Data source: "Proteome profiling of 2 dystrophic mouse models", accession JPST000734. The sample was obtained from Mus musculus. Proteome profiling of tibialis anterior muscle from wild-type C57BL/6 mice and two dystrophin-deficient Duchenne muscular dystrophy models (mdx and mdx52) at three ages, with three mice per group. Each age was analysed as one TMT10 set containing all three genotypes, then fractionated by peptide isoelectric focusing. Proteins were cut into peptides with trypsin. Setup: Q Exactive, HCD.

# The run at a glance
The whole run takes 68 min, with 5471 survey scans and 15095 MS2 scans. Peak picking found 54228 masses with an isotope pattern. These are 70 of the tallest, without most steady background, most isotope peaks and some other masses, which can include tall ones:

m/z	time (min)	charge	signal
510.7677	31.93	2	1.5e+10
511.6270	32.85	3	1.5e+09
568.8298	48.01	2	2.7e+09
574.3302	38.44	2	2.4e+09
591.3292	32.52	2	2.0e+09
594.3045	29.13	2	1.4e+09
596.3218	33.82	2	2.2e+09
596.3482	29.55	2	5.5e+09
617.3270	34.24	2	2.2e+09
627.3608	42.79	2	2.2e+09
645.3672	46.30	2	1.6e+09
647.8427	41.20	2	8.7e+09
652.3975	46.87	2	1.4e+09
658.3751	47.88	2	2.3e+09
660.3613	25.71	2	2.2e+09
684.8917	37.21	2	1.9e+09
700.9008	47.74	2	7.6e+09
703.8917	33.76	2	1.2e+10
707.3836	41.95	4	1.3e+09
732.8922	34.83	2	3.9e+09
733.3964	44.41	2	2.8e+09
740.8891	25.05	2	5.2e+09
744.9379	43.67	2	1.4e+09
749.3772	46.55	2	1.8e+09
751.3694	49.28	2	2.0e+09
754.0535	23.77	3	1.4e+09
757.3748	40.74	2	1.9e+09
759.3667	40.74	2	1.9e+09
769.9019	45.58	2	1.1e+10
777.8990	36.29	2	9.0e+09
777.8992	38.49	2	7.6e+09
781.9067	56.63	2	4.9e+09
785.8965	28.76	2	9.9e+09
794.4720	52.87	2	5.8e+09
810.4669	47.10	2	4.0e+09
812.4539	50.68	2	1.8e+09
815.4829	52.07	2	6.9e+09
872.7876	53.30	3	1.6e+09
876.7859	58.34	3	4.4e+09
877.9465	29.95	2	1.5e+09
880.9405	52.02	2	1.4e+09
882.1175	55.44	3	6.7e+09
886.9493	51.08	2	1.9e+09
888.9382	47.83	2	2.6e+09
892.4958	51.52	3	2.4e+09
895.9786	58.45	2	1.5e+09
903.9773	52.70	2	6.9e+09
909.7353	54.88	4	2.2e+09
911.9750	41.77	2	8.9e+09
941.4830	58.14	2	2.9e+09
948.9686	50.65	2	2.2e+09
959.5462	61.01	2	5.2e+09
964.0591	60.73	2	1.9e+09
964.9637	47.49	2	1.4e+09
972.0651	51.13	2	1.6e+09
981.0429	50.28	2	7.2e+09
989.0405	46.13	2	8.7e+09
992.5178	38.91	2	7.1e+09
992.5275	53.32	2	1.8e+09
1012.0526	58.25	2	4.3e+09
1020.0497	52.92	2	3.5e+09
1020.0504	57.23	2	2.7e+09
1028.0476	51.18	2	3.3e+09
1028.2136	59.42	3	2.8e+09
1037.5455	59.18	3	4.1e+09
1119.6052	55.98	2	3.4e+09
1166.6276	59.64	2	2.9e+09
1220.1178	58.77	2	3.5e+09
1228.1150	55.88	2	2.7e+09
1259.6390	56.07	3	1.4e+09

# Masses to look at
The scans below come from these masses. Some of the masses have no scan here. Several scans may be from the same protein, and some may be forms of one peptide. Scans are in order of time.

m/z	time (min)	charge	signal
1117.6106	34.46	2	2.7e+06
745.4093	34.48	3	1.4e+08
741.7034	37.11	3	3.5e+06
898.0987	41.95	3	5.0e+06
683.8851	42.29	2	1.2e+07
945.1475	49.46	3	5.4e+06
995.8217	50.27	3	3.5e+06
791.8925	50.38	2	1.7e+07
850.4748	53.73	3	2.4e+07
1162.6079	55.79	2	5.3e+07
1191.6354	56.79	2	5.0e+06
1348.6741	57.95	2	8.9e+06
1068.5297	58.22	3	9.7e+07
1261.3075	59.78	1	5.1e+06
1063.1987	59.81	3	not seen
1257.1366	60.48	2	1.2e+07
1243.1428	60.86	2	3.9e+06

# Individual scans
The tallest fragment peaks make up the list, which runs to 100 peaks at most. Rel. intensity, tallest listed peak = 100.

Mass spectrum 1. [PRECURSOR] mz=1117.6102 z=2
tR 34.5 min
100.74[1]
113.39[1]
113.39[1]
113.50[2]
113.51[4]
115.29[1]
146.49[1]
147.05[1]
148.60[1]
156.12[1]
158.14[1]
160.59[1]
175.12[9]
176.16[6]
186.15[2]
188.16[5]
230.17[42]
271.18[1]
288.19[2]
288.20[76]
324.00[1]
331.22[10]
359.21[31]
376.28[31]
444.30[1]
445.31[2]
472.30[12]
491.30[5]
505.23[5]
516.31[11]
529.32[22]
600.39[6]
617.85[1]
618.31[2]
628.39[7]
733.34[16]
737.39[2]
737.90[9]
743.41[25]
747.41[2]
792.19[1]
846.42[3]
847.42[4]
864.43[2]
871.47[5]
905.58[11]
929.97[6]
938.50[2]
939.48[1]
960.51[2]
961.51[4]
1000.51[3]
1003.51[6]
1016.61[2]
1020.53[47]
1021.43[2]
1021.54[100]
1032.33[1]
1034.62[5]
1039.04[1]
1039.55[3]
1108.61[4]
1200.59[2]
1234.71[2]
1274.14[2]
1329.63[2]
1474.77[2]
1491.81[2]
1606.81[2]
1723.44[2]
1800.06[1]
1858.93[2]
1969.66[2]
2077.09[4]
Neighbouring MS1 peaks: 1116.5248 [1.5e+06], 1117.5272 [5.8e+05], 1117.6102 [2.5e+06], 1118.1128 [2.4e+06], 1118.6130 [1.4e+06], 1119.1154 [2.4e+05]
Ions assigned:
230.17 → cleaved tag
331.22 → a1
359.21 → b1
376.28 → y1
444.30 → a2
472.30 → b2
491.30 → y2
529.32 → b3
600.39 → a4
617.85 → y7(2+)
628.39 → b4
737.39 → y9-H2O(2+)
737.90 → y9-NH3(2+)
743.41 → b5
871.47 → b6
905.58 → y4
929.97 → b13(2+)
938.50 → y13(2+)
1000.51 → b7
1016.61 → y5-H2O
1034.62 → y5
1108.61 → parent-H2O(2+)
1200.59 → b9
1234.71 → y7
1329.63 → b10
1474.77 → y9-NH3
1491.81 → y9
1606.81 → y10
1858.93 → b13
Best hit: (tmt)-ELGVDQEAEEGK(tmt)DK(tmt)
P(correct): 0.99
Could also be: none

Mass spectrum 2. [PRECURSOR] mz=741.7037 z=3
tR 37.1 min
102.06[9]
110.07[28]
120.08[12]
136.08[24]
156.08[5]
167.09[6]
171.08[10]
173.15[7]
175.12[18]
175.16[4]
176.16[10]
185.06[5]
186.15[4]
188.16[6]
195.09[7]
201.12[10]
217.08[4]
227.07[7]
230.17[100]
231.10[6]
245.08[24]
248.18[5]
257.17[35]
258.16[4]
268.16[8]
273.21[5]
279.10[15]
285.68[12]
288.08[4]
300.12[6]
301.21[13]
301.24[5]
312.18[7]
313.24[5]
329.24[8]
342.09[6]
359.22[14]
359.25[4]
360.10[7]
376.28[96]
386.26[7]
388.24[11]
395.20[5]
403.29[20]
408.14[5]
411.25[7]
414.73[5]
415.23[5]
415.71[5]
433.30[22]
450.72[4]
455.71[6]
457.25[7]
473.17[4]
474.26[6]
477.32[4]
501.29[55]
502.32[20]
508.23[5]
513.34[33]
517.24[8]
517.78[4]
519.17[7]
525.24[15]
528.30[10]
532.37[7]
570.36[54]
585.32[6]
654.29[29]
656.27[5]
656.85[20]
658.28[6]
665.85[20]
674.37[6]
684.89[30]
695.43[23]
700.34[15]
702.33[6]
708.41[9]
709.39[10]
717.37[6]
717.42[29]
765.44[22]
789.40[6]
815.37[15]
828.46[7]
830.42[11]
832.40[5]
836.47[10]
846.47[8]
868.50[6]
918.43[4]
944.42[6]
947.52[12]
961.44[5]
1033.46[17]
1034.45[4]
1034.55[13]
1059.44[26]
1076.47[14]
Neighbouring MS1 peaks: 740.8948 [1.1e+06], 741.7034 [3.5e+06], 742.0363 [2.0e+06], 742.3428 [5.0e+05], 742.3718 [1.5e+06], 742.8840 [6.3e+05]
Ions assigned:
102.06 → imm(E)
110.07 → imm(H)
120.08 → imm(F)
230.17 → cleaved tag
257.17 → y2(2+)
273.21 → a1
285.68 → y3(2+)
288.08 → internal GDD
301.21 → b1
342.09 → internal DDE-H2O
359.22 → y4(2+)
359.25 → y1-NH3
360.10 → internal DDE
376.28 → y1
388.24 → b2
414.73 → y5-H2O(2+)
415.23 → y5-H2O(2+) iso1
474.26 → y6(2+)
513.34 → y2
517.78 → y7(2+)
528.30 → b3-NH3
570.36 → y3
585.32 → b4-NH3
700.34 → b5-NH3
717.37 → b5
717.42 → y4
815.37 → b6-NH3
828.46 → y5-H2O
832.40 → b6
846.47 → y5
918.43 → y14(2+)
944.42 → b7-NH3
947.52 → y6
961.44 → b7
1034.55 → y7
1059.44 → b8-NH3
1076.47 → b8
Best hit: (tmt)-ASR(cit)GDDEDISTEFGHK(tmt)
P(correct): 0.85
Could also be: anything else (0.15)

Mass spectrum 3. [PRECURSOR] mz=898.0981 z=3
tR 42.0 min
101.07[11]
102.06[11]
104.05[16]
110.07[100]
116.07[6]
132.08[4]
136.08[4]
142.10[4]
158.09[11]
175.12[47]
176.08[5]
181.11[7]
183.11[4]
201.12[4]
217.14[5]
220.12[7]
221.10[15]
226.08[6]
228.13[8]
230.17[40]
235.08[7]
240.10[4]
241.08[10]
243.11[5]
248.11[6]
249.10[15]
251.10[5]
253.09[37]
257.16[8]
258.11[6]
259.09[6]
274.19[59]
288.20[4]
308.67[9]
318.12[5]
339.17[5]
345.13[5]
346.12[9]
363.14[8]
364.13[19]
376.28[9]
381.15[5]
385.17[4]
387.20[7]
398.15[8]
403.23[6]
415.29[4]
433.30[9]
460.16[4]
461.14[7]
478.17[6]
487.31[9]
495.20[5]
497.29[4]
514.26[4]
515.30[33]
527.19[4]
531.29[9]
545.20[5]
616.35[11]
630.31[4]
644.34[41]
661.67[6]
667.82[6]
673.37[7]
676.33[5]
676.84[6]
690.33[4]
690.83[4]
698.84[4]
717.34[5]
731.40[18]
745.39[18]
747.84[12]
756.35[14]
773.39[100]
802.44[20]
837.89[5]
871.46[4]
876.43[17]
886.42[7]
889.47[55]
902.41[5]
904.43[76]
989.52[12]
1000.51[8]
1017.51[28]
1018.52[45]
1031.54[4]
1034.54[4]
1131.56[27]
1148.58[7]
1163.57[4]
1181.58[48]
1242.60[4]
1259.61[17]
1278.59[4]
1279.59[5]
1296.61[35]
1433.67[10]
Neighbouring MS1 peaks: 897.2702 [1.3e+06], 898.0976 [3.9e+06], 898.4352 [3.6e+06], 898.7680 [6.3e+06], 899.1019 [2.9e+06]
Ions assigned:
101.07 → imm(Q)
102.06 → imm(E)
104.05 → imm(M)
110.07 → imm(H)
136.08 → imm(Y)
158.09 → y1-NH3
175.12 → y1
183.11 → internal SL-H2O
201.12 → internal SL
228.13 → internal LN
230.17 → cleaved tag
240.10 → internal QE-H2O
241.08 → internal EE-H2O
243.11 → internal NQ
253.09 → internal HD
257.16 → y2-NH3
258.11 → internal QE
259.09 → internal EE
274.19 → y2
381.15 → internal QHD
387.20 → b4(2+)
403.23 → y3
487.31 → a2
495.20 → internal NQHD
497.29 → b2-H2O
514.26 → y4-NH3
515.30 → b2
531.29 → y4
545.20 → internal HDYE
616.35 → a3
630.31 → b8(2+)
644.34 → b3
690.33 → b9-NH3(2+)
698.84 → b9(2+)
717.34 → y12(2+)
731.40 → y6
745.39 → a4
747.84 → b10-NH3(2+)
756.35 → b10(2+)
773.39 → b4
802.44 → y7
837.89 → b11(2+)
871.46 → y8-H2O
876.43 → a5
886.42 → b5-H2O
889.47 → y8
902.41 → b12(2+)
904.43 → b5
989.52 → a6
1000.51 → y9-H2O
1017.51 → b6
1018.52 → y9
1131.56 → b7
1163.57 → y10-H2O
1181.58 → y10
1242.60 → b8-NH3
1259.61 → b8
1278.59 → y11-H2O
1279.59 → y11-NH3
1296.61 → y11
1433.67 → y12
Best hit: (tmt)-GK(succ)EEMLNQHDYESASLQEVR
P(correct): 0.90
Could also be: none

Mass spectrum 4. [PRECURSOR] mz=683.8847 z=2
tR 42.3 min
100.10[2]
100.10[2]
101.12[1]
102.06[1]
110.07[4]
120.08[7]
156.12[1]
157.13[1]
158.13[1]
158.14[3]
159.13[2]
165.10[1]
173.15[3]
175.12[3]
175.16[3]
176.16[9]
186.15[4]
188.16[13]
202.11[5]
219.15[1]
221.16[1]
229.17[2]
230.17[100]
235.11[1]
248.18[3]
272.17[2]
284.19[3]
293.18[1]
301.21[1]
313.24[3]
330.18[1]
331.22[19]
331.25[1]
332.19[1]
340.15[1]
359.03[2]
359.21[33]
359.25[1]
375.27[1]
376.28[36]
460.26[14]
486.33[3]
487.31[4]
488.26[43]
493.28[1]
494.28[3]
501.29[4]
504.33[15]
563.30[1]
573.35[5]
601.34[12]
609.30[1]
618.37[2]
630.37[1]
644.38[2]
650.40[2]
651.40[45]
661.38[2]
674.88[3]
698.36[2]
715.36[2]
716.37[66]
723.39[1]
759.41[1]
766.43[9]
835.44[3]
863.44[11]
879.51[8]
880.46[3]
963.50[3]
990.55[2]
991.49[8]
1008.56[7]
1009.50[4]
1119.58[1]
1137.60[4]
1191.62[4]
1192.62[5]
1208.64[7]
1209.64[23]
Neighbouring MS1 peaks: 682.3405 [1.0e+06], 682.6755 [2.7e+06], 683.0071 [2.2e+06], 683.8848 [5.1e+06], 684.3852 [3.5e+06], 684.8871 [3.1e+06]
Ions assigned:
102.06 → imm(E)
120.08 → imm(F)
230.17 → cleaved tag
331.22 → a1
359.21 → b1
359.25 → y1-NH3
376.28 → y1
460.26 → a2
486.33 → y2-H2O
487.31 → y2-NH3
488.26 → b2
504.33 → y2
573.35 → a3
601.34 → b3
651.40 → y3
674.88 → parent-H2O(2+)
698.36 → b4-H2O
716.37 → b4
766.43 → y4
835.44 → a5
863.44 → b5
879.51 → y5
963.50 → a6
990.55 → y6-H2O
991.49 → b6
1008.56 → y6
Best hit: (tmt)-EELDFQK(tmt)
P(correct): 0.99
Could also be: none

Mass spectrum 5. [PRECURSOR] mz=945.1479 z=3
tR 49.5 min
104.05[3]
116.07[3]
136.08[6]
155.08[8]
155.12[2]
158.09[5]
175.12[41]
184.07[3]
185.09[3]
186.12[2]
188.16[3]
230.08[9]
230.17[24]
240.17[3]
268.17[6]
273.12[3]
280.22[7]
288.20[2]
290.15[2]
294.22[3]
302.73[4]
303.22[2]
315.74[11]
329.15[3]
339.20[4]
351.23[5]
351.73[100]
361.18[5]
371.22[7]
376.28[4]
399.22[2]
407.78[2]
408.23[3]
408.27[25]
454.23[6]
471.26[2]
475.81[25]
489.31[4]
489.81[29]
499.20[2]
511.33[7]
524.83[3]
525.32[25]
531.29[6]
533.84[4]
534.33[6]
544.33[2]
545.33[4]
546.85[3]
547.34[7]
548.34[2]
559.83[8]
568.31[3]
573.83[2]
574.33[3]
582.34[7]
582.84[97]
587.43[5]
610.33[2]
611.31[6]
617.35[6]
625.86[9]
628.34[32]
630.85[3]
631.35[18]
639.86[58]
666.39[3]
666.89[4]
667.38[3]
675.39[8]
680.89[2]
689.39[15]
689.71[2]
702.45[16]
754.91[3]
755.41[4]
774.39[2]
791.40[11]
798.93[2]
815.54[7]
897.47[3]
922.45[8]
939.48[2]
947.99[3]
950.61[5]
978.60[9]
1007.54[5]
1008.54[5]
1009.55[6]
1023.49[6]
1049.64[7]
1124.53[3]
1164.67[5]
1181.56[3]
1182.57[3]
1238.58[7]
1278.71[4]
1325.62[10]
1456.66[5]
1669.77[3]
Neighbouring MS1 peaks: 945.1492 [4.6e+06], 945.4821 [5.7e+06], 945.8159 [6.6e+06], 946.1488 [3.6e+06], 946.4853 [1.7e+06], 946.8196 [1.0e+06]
Ions assigned:
104.05 → imm(M)
136.08 → imm(Y)
155.08 → internal PG
158.09 → y1-NH3
175.12 → y1
230.08 → internal N(deam)N
230.17 → cleaved tag
268.17 → internal PGI
273.12 → y2-NH3
290.15 → y2
294.22 → b1(2+)
329.15 → internal N(deam)NV
339.20 → internal PGIA
351.73 → b2(2+)
361.18 → y3
408.27 → b3(2+)
454.23 → internal PGIAD
489.81 → b4(2+)
525.32 → b5(2+)
531.29 → y5
573.83 → b6-H2O(2+)
574.33 → b6-H2O(2+) iso1
582.84 → b6(2+)
587.43 → b1
610.33 → y6-H2O
611.31 → y6-NH3
628.34 → y6
630.85 → b7-H2O(2+)
631.35 → b7-NH3(2+)
639.86 → b7(2+)
680.89 → b8-NH3(2+)
689.39 → b8(2+)
702.45 → b2
754.91 → b9(2+)
755.41 → b9(2+) iso1
791.40 → y7
815.54 → b3
922.45 → y8
947.99 → b14-NH3(2+)
950.61 → a4
978.60 → b4
1023.49 → y9
1049.64 → b5
1124.53 → y10
1164.67 → b6
1181.56 → y11
1182.57 → y11 iso1
1238.58 → y12
1278.71 → b7
1325.62 → y13
1456.66 → y14
1669.77 → y16
Best hit: (tmt)-K(tmt)DLYAN(deam)NVMSGGTTMYPGIADR
P(correct): 0.99
Could also be: none

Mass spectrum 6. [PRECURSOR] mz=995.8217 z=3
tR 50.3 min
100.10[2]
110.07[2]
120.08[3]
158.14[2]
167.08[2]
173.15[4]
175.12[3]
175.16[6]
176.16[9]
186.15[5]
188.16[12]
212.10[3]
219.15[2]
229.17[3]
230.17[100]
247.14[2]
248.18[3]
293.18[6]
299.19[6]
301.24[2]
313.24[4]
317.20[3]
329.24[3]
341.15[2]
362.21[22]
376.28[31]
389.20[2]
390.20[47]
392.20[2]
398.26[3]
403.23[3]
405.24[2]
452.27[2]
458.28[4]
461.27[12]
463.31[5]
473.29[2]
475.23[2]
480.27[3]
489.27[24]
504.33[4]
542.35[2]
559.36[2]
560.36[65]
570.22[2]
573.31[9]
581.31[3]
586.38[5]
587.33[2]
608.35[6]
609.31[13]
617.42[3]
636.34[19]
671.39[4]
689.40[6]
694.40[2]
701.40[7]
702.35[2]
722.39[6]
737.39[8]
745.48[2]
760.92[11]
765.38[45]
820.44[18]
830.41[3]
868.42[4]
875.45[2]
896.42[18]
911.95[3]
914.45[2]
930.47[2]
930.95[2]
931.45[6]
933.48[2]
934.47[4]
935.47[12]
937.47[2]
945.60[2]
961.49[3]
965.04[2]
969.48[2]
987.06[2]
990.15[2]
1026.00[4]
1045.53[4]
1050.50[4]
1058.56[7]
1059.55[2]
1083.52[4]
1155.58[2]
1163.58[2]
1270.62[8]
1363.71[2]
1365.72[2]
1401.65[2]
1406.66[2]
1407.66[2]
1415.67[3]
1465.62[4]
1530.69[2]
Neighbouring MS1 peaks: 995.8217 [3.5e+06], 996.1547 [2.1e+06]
Ions assigned:
120.08 → imm(F)
212.10 → internal PN
219.15 → internal VF-CO
230.17 → cleaved tag
247.14 → internal VF
341.15 → internal PNE
362.21 → a1
376.28 → y1
390.20 → b1
461.27 → a2
463.31 → y2
473.29 → internal DK(tmt)
489.27 → b2
542.35 → y3-H2O
560.36 → y3
570.22 → internal PNEND
586.38 → internal DK(tmt)L
608.35 → a3
636.34 → b3
671.39 → y4-H2O
689.40 → y4
701.40 → internal DK(tmt)LN(deam)
737.39 → a4
760.92 → y9(2+)
765.38 → b4
820.44 → y5
868.42 → a5
875.45 → y11(2+)
896.42 → b5
911.95 → b11(2+)
935.47 → y6
990.15 → parent-NH3(3+)
1026.00 → b13(2+)
1045.53 → y14(2+)
1050.50 → y7
1083.52 → b14(2+)
1163.58 → y8
1465.62 → b10
Best hit: (tmt)-C(cam)VFEMPNENDK(tmt)LN(deam)DMEPSK(tmt)
P(correct): 0.99
Could also be: none

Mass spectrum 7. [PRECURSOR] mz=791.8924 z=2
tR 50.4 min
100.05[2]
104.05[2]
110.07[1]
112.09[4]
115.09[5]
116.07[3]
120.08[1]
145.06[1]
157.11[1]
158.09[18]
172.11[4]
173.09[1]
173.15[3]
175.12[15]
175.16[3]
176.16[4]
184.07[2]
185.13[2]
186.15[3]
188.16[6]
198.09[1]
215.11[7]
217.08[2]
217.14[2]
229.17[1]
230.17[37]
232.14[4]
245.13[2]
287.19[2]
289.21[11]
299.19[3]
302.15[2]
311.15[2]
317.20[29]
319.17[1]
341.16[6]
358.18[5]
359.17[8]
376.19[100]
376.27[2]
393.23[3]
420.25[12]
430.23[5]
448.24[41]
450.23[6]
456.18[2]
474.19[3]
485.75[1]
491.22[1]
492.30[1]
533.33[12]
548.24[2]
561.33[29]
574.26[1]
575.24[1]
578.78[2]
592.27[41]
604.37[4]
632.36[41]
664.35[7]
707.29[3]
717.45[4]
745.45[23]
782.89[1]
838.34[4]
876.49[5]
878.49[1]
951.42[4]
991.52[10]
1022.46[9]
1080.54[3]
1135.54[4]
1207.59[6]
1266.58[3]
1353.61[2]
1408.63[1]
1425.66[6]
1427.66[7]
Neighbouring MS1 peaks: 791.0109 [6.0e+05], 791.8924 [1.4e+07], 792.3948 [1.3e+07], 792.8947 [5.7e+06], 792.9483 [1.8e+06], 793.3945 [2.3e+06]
Ions assigned:
104.05 → imm(M)
112.09 → imm(R-NH3)
145.06 → internal GS
157.11 → y1-H2O
158.09 → y1-NH3
175.12 → y1
185.13 → internal IA
215.11 → y2-NH3
217.08 → internal DT
217.14 → internal MI-CO
230.17 → cleaved tag
232.14 → y2
245.13 → internal MI
289.21 → a1
302.15 → y3-NH3
317.20 → b1
319.17 → y3
358.18 → y4-H2O
359.17 → y4-NH3
376.19 → y4
420.25 → a2
430.23 → b2-H2O
448.24 → b2
474.19 → y5-NH3
491.22 → y5
533.33 → a3
561.33 → b3
574.26 → y6-H2O
575.24 → y6-NH3
592.27 → y6
604.37 → a4
632.36 → b4
707.29 → y7
717.45 → a5
745.45 → b5
782.89 → parent-H2O(2+)
838.34 → y8
876.49 → b6
951.42 → y9
991.52 → b7
1022.46 → y10
1135.54 → y11
1207.59 → b9
1266.58 → y12
Best hit: (tmt)-SMIALMDTDGSGR
P(correct): 0.99
Could also be: none

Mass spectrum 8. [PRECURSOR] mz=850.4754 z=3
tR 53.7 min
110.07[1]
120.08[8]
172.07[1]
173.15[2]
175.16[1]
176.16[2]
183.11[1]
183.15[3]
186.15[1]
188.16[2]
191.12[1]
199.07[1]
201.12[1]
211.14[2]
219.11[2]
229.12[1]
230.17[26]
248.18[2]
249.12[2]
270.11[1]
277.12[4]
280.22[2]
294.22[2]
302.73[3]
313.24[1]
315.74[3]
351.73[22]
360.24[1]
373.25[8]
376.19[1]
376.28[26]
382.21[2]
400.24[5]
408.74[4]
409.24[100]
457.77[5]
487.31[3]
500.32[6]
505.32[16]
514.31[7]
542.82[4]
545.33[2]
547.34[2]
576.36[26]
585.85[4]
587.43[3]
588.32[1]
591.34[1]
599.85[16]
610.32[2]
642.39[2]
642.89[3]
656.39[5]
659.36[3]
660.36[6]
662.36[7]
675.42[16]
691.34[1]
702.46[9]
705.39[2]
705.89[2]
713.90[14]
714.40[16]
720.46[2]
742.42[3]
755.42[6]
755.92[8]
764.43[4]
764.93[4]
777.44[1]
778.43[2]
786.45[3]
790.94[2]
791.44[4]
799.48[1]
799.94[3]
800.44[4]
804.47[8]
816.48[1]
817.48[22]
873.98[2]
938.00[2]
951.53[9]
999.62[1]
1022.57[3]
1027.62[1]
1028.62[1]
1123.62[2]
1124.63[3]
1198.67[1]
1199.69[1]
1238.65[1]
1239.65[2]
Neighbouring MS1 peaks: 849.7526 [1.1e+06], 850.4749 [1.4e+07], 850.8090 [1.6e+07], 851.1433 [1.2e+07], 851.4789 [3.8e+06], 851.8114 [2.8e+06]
Ions assigned:
120.08 → imm(F)
172.07 → internal GN
183.15 → internal PI-CO
191.12 → internal AF-CO
201.12 → internal LN(deam)-CO
211.14 → internal PI
219.11 → internal AF
229.12 → internal LN(deam)
230.17 → cleaved tag
249.12 → internal FE-CO
277.12 → internal FE
294.22 → b1(2+)
351.73 → b2(2+)
376.19 → internal FEV
376.28 → y1
382.21 → internal PIGN
400.24 → b3-H2O(2+)
409.24 → b3(2+)
457.77 → b4(2+)
487.31 → y2-H2O
505.32 → y2
514.31 → b5(2+)
542.82 → b6(2+)
576.36 → y3
587.43 → b1
599.85 → b7(2+)
610.32 → internal PIGNLN(deam)
656.39 → b8(2+)
675.42 → y4
702.46 → b2
705.39 → b9-NH3(2+)
705.89 → b9-NH3(2+) iso1
713.90 → b9(2+)
714.40 → b9(2+) iso1
755.42 → b10-H2O(2+)
755.92 → b10-H2O(2+) iso1
764.43 → b10(2+)
764.93 → b10(2+) iso1
786.45 → y5-H2O
790.94 → b11-H2O(2+)
791.44 → b11-H2O(2+) iso1
799.48 → b3-H2O
799.94 → b11(2+)
800.44 → b11(2+) iso1
804.47 → y5
817.48 → b3
938.00 → b13(2+)
951.53 → y6
999.62 → a5
1022.57 → y7
1027.62 → b5
1028.62 → b5 iso1
1123.62 → y8
1124.63 → y8 iso1
1238.65 → y9
1239.65 → y9 iso1
Best hit: (tmt)-K(tmt)DDPIGNLN(deam)TAFEVAEK(tmt)
P(correct): 0.99
Could also be: none

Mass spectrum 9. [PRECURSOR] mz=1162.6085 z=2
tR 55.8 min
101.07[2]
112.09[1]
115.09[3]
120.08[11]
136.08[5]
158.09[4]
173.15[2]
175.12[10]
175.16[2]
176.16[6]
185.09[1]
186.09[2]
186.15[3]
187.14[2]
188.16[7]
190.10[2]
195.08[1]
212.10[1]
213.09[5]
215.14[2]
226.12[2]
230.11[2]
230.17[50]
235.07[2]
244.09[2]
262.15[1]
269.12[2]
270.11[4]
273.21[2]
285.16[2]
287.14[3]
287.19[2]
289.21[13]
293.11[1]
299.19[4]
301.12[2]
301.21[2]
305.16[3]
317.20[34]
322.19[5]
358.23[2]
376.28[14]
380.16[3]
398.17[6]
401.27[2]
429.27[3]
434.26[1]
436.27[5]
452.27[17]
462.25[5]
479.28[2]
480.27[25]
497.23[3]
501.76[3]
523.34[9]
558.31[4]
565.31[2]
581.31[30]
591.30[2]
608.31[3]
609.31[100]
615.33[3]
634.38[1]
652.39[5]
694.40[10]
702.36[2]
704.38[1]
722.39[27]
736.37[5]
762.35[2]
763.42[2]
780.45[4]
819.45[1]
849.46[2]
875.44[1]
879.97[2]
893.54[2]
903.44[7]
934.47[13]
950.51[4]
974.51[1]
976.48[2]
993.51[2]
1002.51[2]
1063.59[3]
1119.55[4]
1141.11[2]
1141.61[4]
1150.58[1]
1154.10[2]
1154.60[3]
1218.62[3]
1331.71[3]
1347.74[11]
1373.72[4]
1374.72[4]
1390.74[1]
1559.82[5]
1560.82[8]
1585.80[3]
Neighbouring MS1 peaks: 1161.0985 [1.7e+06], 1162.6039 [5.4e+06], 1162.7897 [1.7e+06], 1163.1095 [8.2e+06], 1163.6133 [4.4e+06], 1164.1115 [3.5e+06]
Ions assigned:
101.07 → imm(Q)
112.09 → imm(R-NH3)
120.08 → imm(F)
136.08 → imm(Y)
158.09 → y1-NH3
175.12 → y1
185.09 → internal PD-CO
186.09 → internal GQ
187.14 → internal IT-CO
213.09 → internal PD
215.14 → internal IT
230.17 → cleaved tag
244.09 → internal NE
269.12 → internal ER(cit)-H2O
270.11 → internal PDG
285.16 → internal GQV
287.14 → internal ER(cit)
289.21 → a1
293.11 → internal YE
301.12 → internal DGQ
305.16 → y2-NH3
317.20 → b1
322.19 → y2
398.17 → internal PDGQ
452.27 → a2
462.25 → b2-H2O
479.28 → y3
480.27 → b2
497.23 → internal PDGQV
581.31 → a3
591.30 → b3-H2O
608.31 → y4
609.31 → b3
694.40 → a4
704.38 → b4-H2O
722.39 → b4
762.35 → y6-NH3
819.45 → b5
849.46 → y15-H2O(2+)
875.44 → y7-NH3
934.47 → b6
976.48 → y8-NH3
993.51 → y8
1119.55 → b8
1154.10 → parent-NH3(2+)
1154.60 → parent-NH3(2+) iso1
1218.62 → b9
1331.71 → b10
1373.72 → y12-NH3
1374.72 → y12-NH3 iso1
1390.74 → y12
Best hit: (tmt)-SYELPDGQVITIGNER(cit)FR
P(correct): 0.80
Could also be: (tmt)-SYELPDGQVITIGN(deam)ERFR (0.05)
The doubt is over which residue is modified.

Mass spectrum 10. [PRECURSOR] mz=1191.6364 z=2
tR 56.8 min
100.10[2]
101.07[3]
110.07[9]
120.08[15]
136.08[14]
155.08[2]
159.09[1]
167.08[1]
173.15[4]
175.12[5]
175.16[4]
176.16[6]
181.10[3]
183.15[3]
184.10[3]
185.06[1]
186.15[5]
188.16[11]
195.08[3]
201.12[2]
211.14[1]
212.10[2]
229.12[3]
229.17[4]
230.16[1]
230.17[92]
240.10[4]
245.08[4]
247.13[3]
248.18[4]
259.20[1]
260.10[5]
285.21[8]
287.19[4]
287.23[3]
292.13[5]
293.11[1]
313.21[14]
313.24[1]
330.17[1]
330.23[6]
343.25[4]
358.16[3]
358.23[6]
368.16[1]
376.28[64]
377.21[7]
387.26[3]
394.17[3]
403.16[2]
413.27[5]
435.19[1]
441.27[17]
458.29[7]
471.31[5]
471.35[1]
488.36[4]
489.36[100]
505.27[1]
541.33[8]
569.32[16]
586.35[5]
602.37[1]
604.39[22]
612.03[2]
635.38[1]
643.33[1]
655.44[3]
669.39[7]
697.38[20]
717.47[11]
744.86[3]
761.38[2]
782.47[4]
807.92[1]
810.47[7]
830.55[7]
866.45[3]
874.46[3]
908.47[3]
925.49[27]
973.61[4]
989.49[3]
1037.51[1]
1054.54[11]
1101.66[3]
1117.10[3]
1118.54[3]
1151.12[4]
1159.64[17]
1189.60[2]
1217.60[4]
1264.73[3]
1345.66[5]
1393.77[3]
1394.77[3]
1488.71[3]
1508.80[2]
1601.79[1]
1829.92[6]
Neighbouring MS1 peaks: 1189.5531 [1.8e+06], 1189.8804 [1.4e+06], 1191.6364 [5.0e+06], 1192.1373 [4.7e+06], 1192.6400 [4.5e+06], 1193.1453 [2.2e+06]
Ions assigned:
101.07 → imm(Q)
136.08 → imm(Y)
230.17 → cleaved tag
358.16 → internal LDE
376.28 → y1
377.21 → b1
435.19 → internal YQE(me)
441.27 → b2-CH4SO
471.35 → y2-H2O
489.36 → y2
505.27 → b2
569.32 → b3-CH4SO
604.39 → y3
697.38 → y9(2+)
717.47 → y4
761.38 → b4
810.47 → b5-CH4SO
830.55 → y5
874.46 → b5
925.49 → b6-CH4SO
973.61 → y6
989.49 → b6
1054.54 → b7-CH4SO
1101.66 → y7
1118.54 → b7
1159.64 → parent-CH4SO(2+)
1217.60 → b8-CH4SO
1264.73 → y8
1345.66 → b9-CH4SO
1393.77 → y9
1394.77 → y9 iso1
1488.71 → b10-CH4SO
1508.80 → y10
1601.79 → b11-CH4SO
1829.92 → b13-CH4SO
Best hit: (tmt)-M(ox)QQQLDEYQE(me)LLDIK(tmt)
P(correct): 0.90
Could also be: none

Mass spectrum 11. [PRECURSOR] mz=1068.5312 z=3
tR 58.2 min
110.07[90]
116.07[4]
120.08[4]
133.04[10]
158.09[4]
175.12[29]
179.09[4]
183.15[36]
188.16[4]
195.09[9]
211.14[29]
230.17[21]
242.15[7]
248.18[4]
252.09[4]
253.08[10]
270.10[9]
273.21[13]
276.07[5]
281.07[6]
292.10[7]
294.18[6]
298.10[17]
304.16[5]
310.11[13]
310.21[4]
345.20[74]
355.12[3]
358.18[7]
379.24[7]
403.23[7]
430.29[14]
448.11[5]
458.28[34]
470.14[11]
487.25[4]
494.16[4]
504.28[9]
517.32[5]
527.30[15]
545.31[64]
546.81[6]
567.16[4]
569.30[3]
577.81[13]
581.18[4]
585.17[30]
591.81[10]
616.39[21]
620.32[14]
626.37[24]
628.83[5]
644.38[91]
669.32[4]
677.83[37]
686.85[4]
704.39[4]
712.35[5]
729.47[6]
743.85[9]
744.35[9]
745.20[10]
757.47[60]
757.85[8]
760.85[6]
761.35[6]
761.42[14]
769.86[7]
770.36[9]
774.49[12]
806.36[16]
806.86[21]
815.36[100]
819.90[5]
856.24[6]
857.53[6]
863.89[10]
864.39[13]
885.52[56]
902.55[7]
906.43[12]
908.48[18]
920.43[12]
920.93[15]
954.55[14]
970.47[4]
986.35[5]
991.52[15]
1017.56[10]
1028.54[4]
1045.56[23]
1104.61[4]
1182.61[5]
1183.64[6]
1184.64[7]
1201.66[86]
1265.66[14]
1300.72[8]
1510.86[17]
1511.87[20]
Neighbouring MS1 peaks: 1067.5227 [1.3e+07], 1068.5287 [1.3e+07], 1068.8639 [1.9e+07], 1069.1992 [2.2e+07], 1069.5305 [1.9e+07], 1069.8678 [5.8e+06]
Ions assigned:
110.07 → imm(H)
120.08 → imm(F)
133.04 → imm(C(cam))
158.09 → y1-NH3
175.12 → y1
183.15 → internal PL-CO
195.09 → internal HG
211.14 → internal PL
230.17 → cleaved tag
242.15 → internal LQ
270.10 → internal C(cam)H-CO
276.07 → internal DC(cam)
298.10 → internal C(cam)H
304.16 → y2
310.11 → internal HGD
310.21 → internal PLV
345.20 → b1
355.12 → internal C(cam)HG
358.18 → internal PLM(ox)
403.23 → y3
430.29 → a2
448.11 → internal GDC(cam)D
458.28 → b2
470.14 → internal C(cam)HGD
487.25 → y4-NH3
504.28 → y4
517.32 → a3
527.30 → b3-H2O
545.31 → b3
591.81 → b8(2+)
616.39 → a4
620.32 → b9(2+)
626.37 → b4-H2O
644.38 → b4
669.32 → b10-NH3(2+)
677.83 → b10(2+)
704.39 → y6
729.47 → a5
757.47 → b5
757.85 → b11(2+)
761.42 → y7
806.36 → b12-H2O(2+)
806.86 → b12-NH3(2+)
815.36 → b12(2+)
857.53 → a6
863.89 → b13(2+)
864.39 → b13(2+) iso1
885.52 → b6
908.48 → y8
920.43 → b14(2+)
920.93 → b14(2+) iso1
991.52 → y9-CH4SO
1017.56 → a7
1028.54 → b7-NH3
1045.56 → b7
1104.61 → y10-CH4SO
1182.61 → b8
1201.66 → y11-CH4SO
1265.66 → y11
1300.72 → y12-CH4SO
1510.86 → y14-CH4SO
1511.87 → y14-CH4SO iso1
Best hit: (tmt)-DISVLQC(cam)HGDC(cam)DPLVPLM(ox)FGSLTVER
P(correct): 0.99
Could also be: none

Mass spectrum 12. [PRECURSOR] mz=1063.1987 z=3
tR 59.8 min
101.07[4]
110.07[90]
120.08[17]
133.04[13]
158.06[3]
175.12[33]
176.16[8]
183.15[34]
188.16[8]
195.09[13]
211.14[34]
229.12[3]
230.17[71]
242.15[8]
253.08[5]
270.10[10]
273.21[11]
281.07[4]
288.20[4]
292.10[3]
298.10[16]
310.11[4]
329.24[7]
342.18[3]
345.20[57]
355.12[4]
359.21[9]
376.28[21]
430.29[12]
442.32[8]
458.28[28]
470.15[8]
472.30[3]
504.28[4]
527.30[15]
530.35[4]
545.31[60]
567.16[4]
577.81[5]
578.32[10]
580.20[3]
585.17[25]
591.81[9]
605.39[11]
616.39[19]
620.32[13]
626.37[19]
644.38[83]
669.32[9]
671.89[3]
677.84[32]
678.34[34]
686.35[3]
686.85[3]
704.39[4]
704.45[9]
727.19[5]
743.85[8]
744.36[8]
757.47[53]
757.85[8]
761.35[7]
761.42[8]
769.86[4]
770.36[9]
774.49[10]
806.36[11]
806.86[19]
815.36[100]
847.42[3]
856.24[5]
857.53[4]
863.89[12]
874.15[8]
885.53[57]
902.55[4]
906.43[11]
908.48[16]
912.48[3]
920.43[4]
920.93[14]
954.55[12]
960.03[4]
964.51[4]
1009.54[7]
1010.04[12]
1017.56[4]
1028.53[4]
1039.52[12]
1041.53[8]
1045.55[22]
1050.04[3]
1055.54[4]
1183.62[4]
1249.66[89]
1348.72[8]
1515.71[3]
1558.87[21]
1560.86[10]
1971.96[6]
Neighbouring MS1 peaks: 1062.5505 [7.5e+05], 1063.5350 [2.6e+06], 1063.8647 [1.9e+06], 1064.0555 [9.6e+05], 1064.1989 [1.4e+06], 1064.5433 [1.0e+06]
Relative to scan 11, the neutral mass is about 16.00 Da lighter. Recurring here: scan 11's b12(2+), b13(2+), b14(2+), y1, y4, y6, y7 and y8. Moved by the same mass: that scan's y11 to 1249.66.
Ions assigned:
101.07 → imm(Q)
110.07 → imm(H)
120.08 → imm(F)
133.04 → imm(C(cam))
175.12 → y1
183.15 → internal PL-CO
195.09 → internal HG
211.14 → internal PL
229.12 → internal VE
230.17 → cleaved tag
242.15 → internal LQ
270.10 → internal C(cam)H-CO
298.10 → internal C(cam)H
310.11 → internal HGD
342.18 → internal PLM
345.20 → b1
355.12 → internal C(cam)HG
430.29 → a2
458.28 → b2
470.15 → internal C(cam)HGD
504.28 → y4
527.30 → b3-H2O
545.31 → b3
591.81 → b8(2+)
616.39 → a4
620.32 → b9(2+)
626.37 → b4-H2O
644.38 → b4
669.32 → b10-NH3(2+)
677.84 → b10(2+)
678.34 → b10(2+) iso1
704.39 → y6
757.47 → b5
757.85 → b11(2+)
761.42 → y7
806.36 → b12-H2O(2+)
806.86 → b12-NH3(2+)
815.36 → b12(2+)
857.53 → a6
863.89 → b13(2+)
885.53 → b6
908.48 → y8
920.43 → b14(2+)
1017.56 → a7
1028.53 → b7-NH3
1039.52 → y9
1045.55 → b7
1249.66 → y11
1348.72 → y12
1558.87 → y14
Best hit: (tmt)-DISVLQC(cam)HGDC(cam)DPLVPLMFGSLTVER
P(correct): 0.99
Could also be: none

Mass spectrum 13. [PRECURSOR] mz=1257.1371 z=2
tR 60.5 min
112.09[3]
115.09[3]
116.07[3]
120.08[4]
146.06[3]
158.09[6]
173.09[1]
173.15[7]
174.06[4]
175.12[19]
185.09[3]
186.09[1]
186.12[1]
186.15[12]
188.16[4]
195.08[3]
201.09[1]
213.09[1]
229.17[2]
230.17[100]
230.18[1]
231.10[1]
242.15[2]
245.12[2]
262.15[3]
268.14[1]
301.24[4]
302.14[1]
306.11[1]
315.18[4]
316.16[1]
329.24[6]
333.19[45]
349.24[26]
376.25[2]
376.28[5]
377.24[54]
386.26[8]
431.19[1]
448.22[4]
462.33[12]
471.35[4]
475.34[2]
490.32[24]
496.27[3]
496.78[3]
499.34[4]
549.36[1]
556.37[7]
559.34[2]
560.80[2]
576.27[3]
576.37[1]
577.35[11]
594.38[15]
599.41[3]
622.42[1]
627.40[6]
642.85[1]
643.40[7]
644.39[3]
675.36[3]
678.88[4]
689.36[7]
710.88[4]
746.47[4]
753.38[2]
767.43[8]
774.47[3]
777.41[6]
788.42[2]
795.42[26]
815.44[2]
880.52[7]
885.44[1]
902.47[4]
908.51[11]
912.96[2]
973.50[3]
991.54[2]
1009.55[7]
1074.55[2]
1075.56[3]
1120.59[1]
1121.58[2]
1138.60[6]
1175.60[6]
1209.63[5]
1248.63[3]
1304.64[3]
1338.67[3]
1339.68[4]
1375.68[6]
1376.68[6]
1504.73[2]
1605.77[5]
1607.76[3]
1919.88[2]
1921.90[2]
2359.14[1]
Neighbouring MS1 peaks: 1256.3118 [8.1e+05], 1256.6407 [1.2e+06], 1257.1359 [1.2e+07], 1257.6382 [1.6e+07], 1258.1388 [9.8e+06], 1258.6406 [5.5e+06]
Ions assigned:
112.09 → imm(R-NH3)
120.08 → imm(F)
158.09 → y1-NH3
173.09 → internal TA
175.12 → y1
186.09 → internal AN
201.09 → internal EA
213.09 → internal TE-H2O
230.17 → cleaved tag
231.10 → internal TE
242.15 → internal LQ
245.12 → y2-NH3
262.15 → y2
302.14 → internal TEA
306.11 → internal SW(diox)
315.18 → y3-H2O
316.16 → y3-NH3
333.19 → y3
349.24 → a1
377.24 → b1
431.19 → y4-NH3
448.22 → y4
462.33 → a2
490.32 → b2
549.36 → a3
559.34 → b3-H2O
576.27 → y5
577.35 → b3
689.36 → y6
767.43 → a4
777.41 → b4-H2O
788.42 → y7
795.42 → b4
880.52 → a5
885.44 → y8-NH3
902.47 → y8
908.51 → b5
973.50 → y9
991.54 → b6-H2O
1009.55 → b6
1074.55 → y10
1075.56 → y10 iso1
1120.59 → b7-H2O
1138.60 → b7
1175.60 → y11
1209.63 → b8
1248.63 → parent-NH3(2+)
1304.64 → y12
1338.67 → b9
1339.68 → b9 iso1
1375.68 → y13
1376.68 → y13 iso1
1504.73 → y14
1605.77 → y15
1919.88 → y17-NH3
Best hit: (tmt)-FLSW(diox)ITEAETTANVLQDASR
P(correct): 0.90
Could also be: none

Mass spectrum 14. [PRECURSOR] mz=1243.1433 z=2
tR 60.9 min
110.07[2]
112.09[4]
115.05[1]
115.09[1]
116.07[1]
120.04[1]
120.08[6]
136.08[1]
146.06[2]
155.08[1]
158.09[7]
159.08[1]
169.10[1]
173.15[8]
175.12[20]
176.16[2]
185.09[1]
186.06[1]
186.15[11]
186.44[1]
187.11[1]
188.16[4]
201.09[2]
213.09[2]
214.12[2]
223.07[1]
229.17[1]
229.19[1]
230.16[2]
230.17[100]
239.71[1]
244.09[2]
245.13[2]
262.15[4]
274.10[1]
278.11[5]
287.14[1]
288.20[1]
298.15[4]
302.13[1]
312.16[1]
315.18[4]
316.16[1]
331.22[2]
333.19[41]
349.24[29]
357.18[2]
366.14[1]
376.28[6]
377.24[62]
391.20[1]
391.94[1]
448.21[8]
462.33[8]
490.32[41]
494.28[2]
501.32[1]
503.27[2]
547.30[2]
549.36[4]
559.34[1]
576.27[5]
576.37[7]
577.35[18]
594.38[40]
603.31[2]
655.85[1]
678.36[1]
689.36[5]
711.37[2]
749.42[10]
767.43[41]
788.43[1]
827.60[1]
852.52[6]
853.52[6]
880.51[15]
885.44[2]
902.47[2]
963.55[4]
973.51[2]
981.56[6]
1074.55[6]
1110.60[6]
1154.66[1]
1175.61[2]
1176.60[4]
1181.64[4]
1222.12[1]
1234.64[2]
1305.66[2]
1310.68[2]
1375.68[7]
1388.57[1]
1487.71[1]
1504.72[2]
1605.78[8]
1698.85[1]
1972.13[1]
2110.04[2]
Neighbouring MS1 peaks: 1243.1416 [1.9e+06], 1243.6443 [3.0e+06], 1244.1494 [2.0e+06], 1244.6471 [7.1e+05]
Compared with scan 13, this peptide measures about 27.99 Da lighter. Recurring here: that scan's y7, y8, y9, y10, y11, y13, y14 and y15. Shifted by that mass: scan 13's b4 to 767.43, b5 to 880.51, b6 to 981.56, b7 to 1110.60, b8 to 1181.64.
Ions assigned:
112.09 → imm(R-NH3)
120.08 → imm(F)
158.09 → y1-NH3
159.08 → internal AS
175.12 → y1
201.09 → internal EA
214.12 → internal NV
230.17 → cleaved tag
244.09 → internal QD
245.13 → y2-NH3
262.15 → y2
274.10 → internal DAS
278.11 → internal SW(kyn)
287.14 → internal TAN
302.13 → internal TEA
315.18 → y3-H2O
316.16 → y3-NH3
333.19 → y3
349.24 → a1
357.18 → internal LQD
377.24 → b1
391.20 → internal LSW(kyn)
448.21 → y4
462.33 → a2
490.32 → b2
549.36 → a3
559.34 → b3-H2O
576.27 → y5
577.35 → b3
689.36 → y6
749.42 → b4-H2O
767.43 → b4
788.43 → y7
852.52 → a5
853.52 → a5 iso1
880.51 → b5
885.44 → y8-NH3
902.47 → y8
963.55 → b6-H2O
973.51 → y9
981.56 → b6
1074.55 → y10
1110.60 → b7
1175.61 → y11
1181.64 → b8
1234.64 → parent-NH3(2+)
1310.68 → b9
1375.68 → y13
1504.72 → y14
1605.78 → y15
Best hit: (tmt)-FLSW(kyn)ITEAETTANVLQDASR
P(correct): 0.90
Could also be: none

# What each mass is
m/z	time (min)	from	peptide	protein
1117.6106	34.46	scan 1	(tmt)-ELGVDQEAEEGK(tmt)DK(tmt)	Capn3
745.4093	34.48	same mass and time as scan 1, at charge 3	(tmt)-ELGVDQEAEEGK(tmt)DK(tmt)	Capn3
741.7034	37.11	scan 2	(tmt)-ASR(cit)GDDEDISTEFGHK(tmt)	Hrc
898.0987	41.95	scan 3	(tmt)-GK(succ)EEMLNQHDYESASLQEVR	Actn3
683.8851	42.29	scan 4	(tmt)-EELDFQK(tmt)	Lmna
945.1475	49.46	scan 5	(tmt)-K(tmt)DLYAN(deam)NVMSGGTTMYPGIADR	Acta1
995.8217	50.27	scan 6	(tmt)-C(cam)VFEMPNENDK(tmt)LN(deam)DMEPSK(tmt)	Vapa
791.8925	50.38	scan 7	(tmt)-SMIALMDTDGSGR	Capn3
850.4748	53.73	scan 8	(tmt)-K(tmt)DDPIGNLN(deam)TAFEVAEK(tmt)	Actn3
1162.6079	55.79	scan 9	(tmt)-SYELPDGQVITIGNER(cit)FR (site uncertain)	Acta1 (or a close relative)
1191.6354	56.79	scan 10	(tmt)-M(ox)QQQLDEYQE(me)LLDIK(tmt)	Lmna
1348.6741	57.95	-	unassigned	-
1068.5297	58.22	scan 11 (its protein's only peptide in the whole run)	(tmt)-DISVLQC(cam)HGDC(cam)DPLVPLM(ox)FGSLTVER	Lypla1 (rests on one peptide)
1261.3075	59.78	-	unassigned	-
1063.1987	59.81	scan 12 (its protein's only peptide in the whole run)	(tmt)-DISVLQC(cam)HGDC(cam)DPLVPLMFGSLTVER	Lypla1 (rests on one peptide)
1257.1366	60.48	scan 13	(tmt)-FLSW(diox)ITEAETTANVLQDASR	Dmd
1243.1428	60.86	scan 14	(tmt)-FLSW(kyn)ITEAETTANVLQDASR	Dmd

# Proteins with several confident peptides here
- Scans 1 and 7: 2 peptides of Calpain-3 (Capn3, Q64691). These scans cover residues 614-627 and 699-711 of its 821 residues.
- Scans 3 and 8: 2 peptides of Alpha-actinin-3 (Actn3, O88990). These scans cover residues 211-227 and 425-444 of its 900 residues.
- Scans 4 and 10: 2 peptides of Prelamin-A/C (Lmna, P48678). These scans cover residues 202-208 and 352-366 of its 665 residues.
- Scans 5 and 9: 2 peptides of Actin, alpha skeletal muscle (Acta1, P68134). These scans cover residues 241-258 and 293-314 of its 377 residues. 1 of the peptides could also come from a close relative.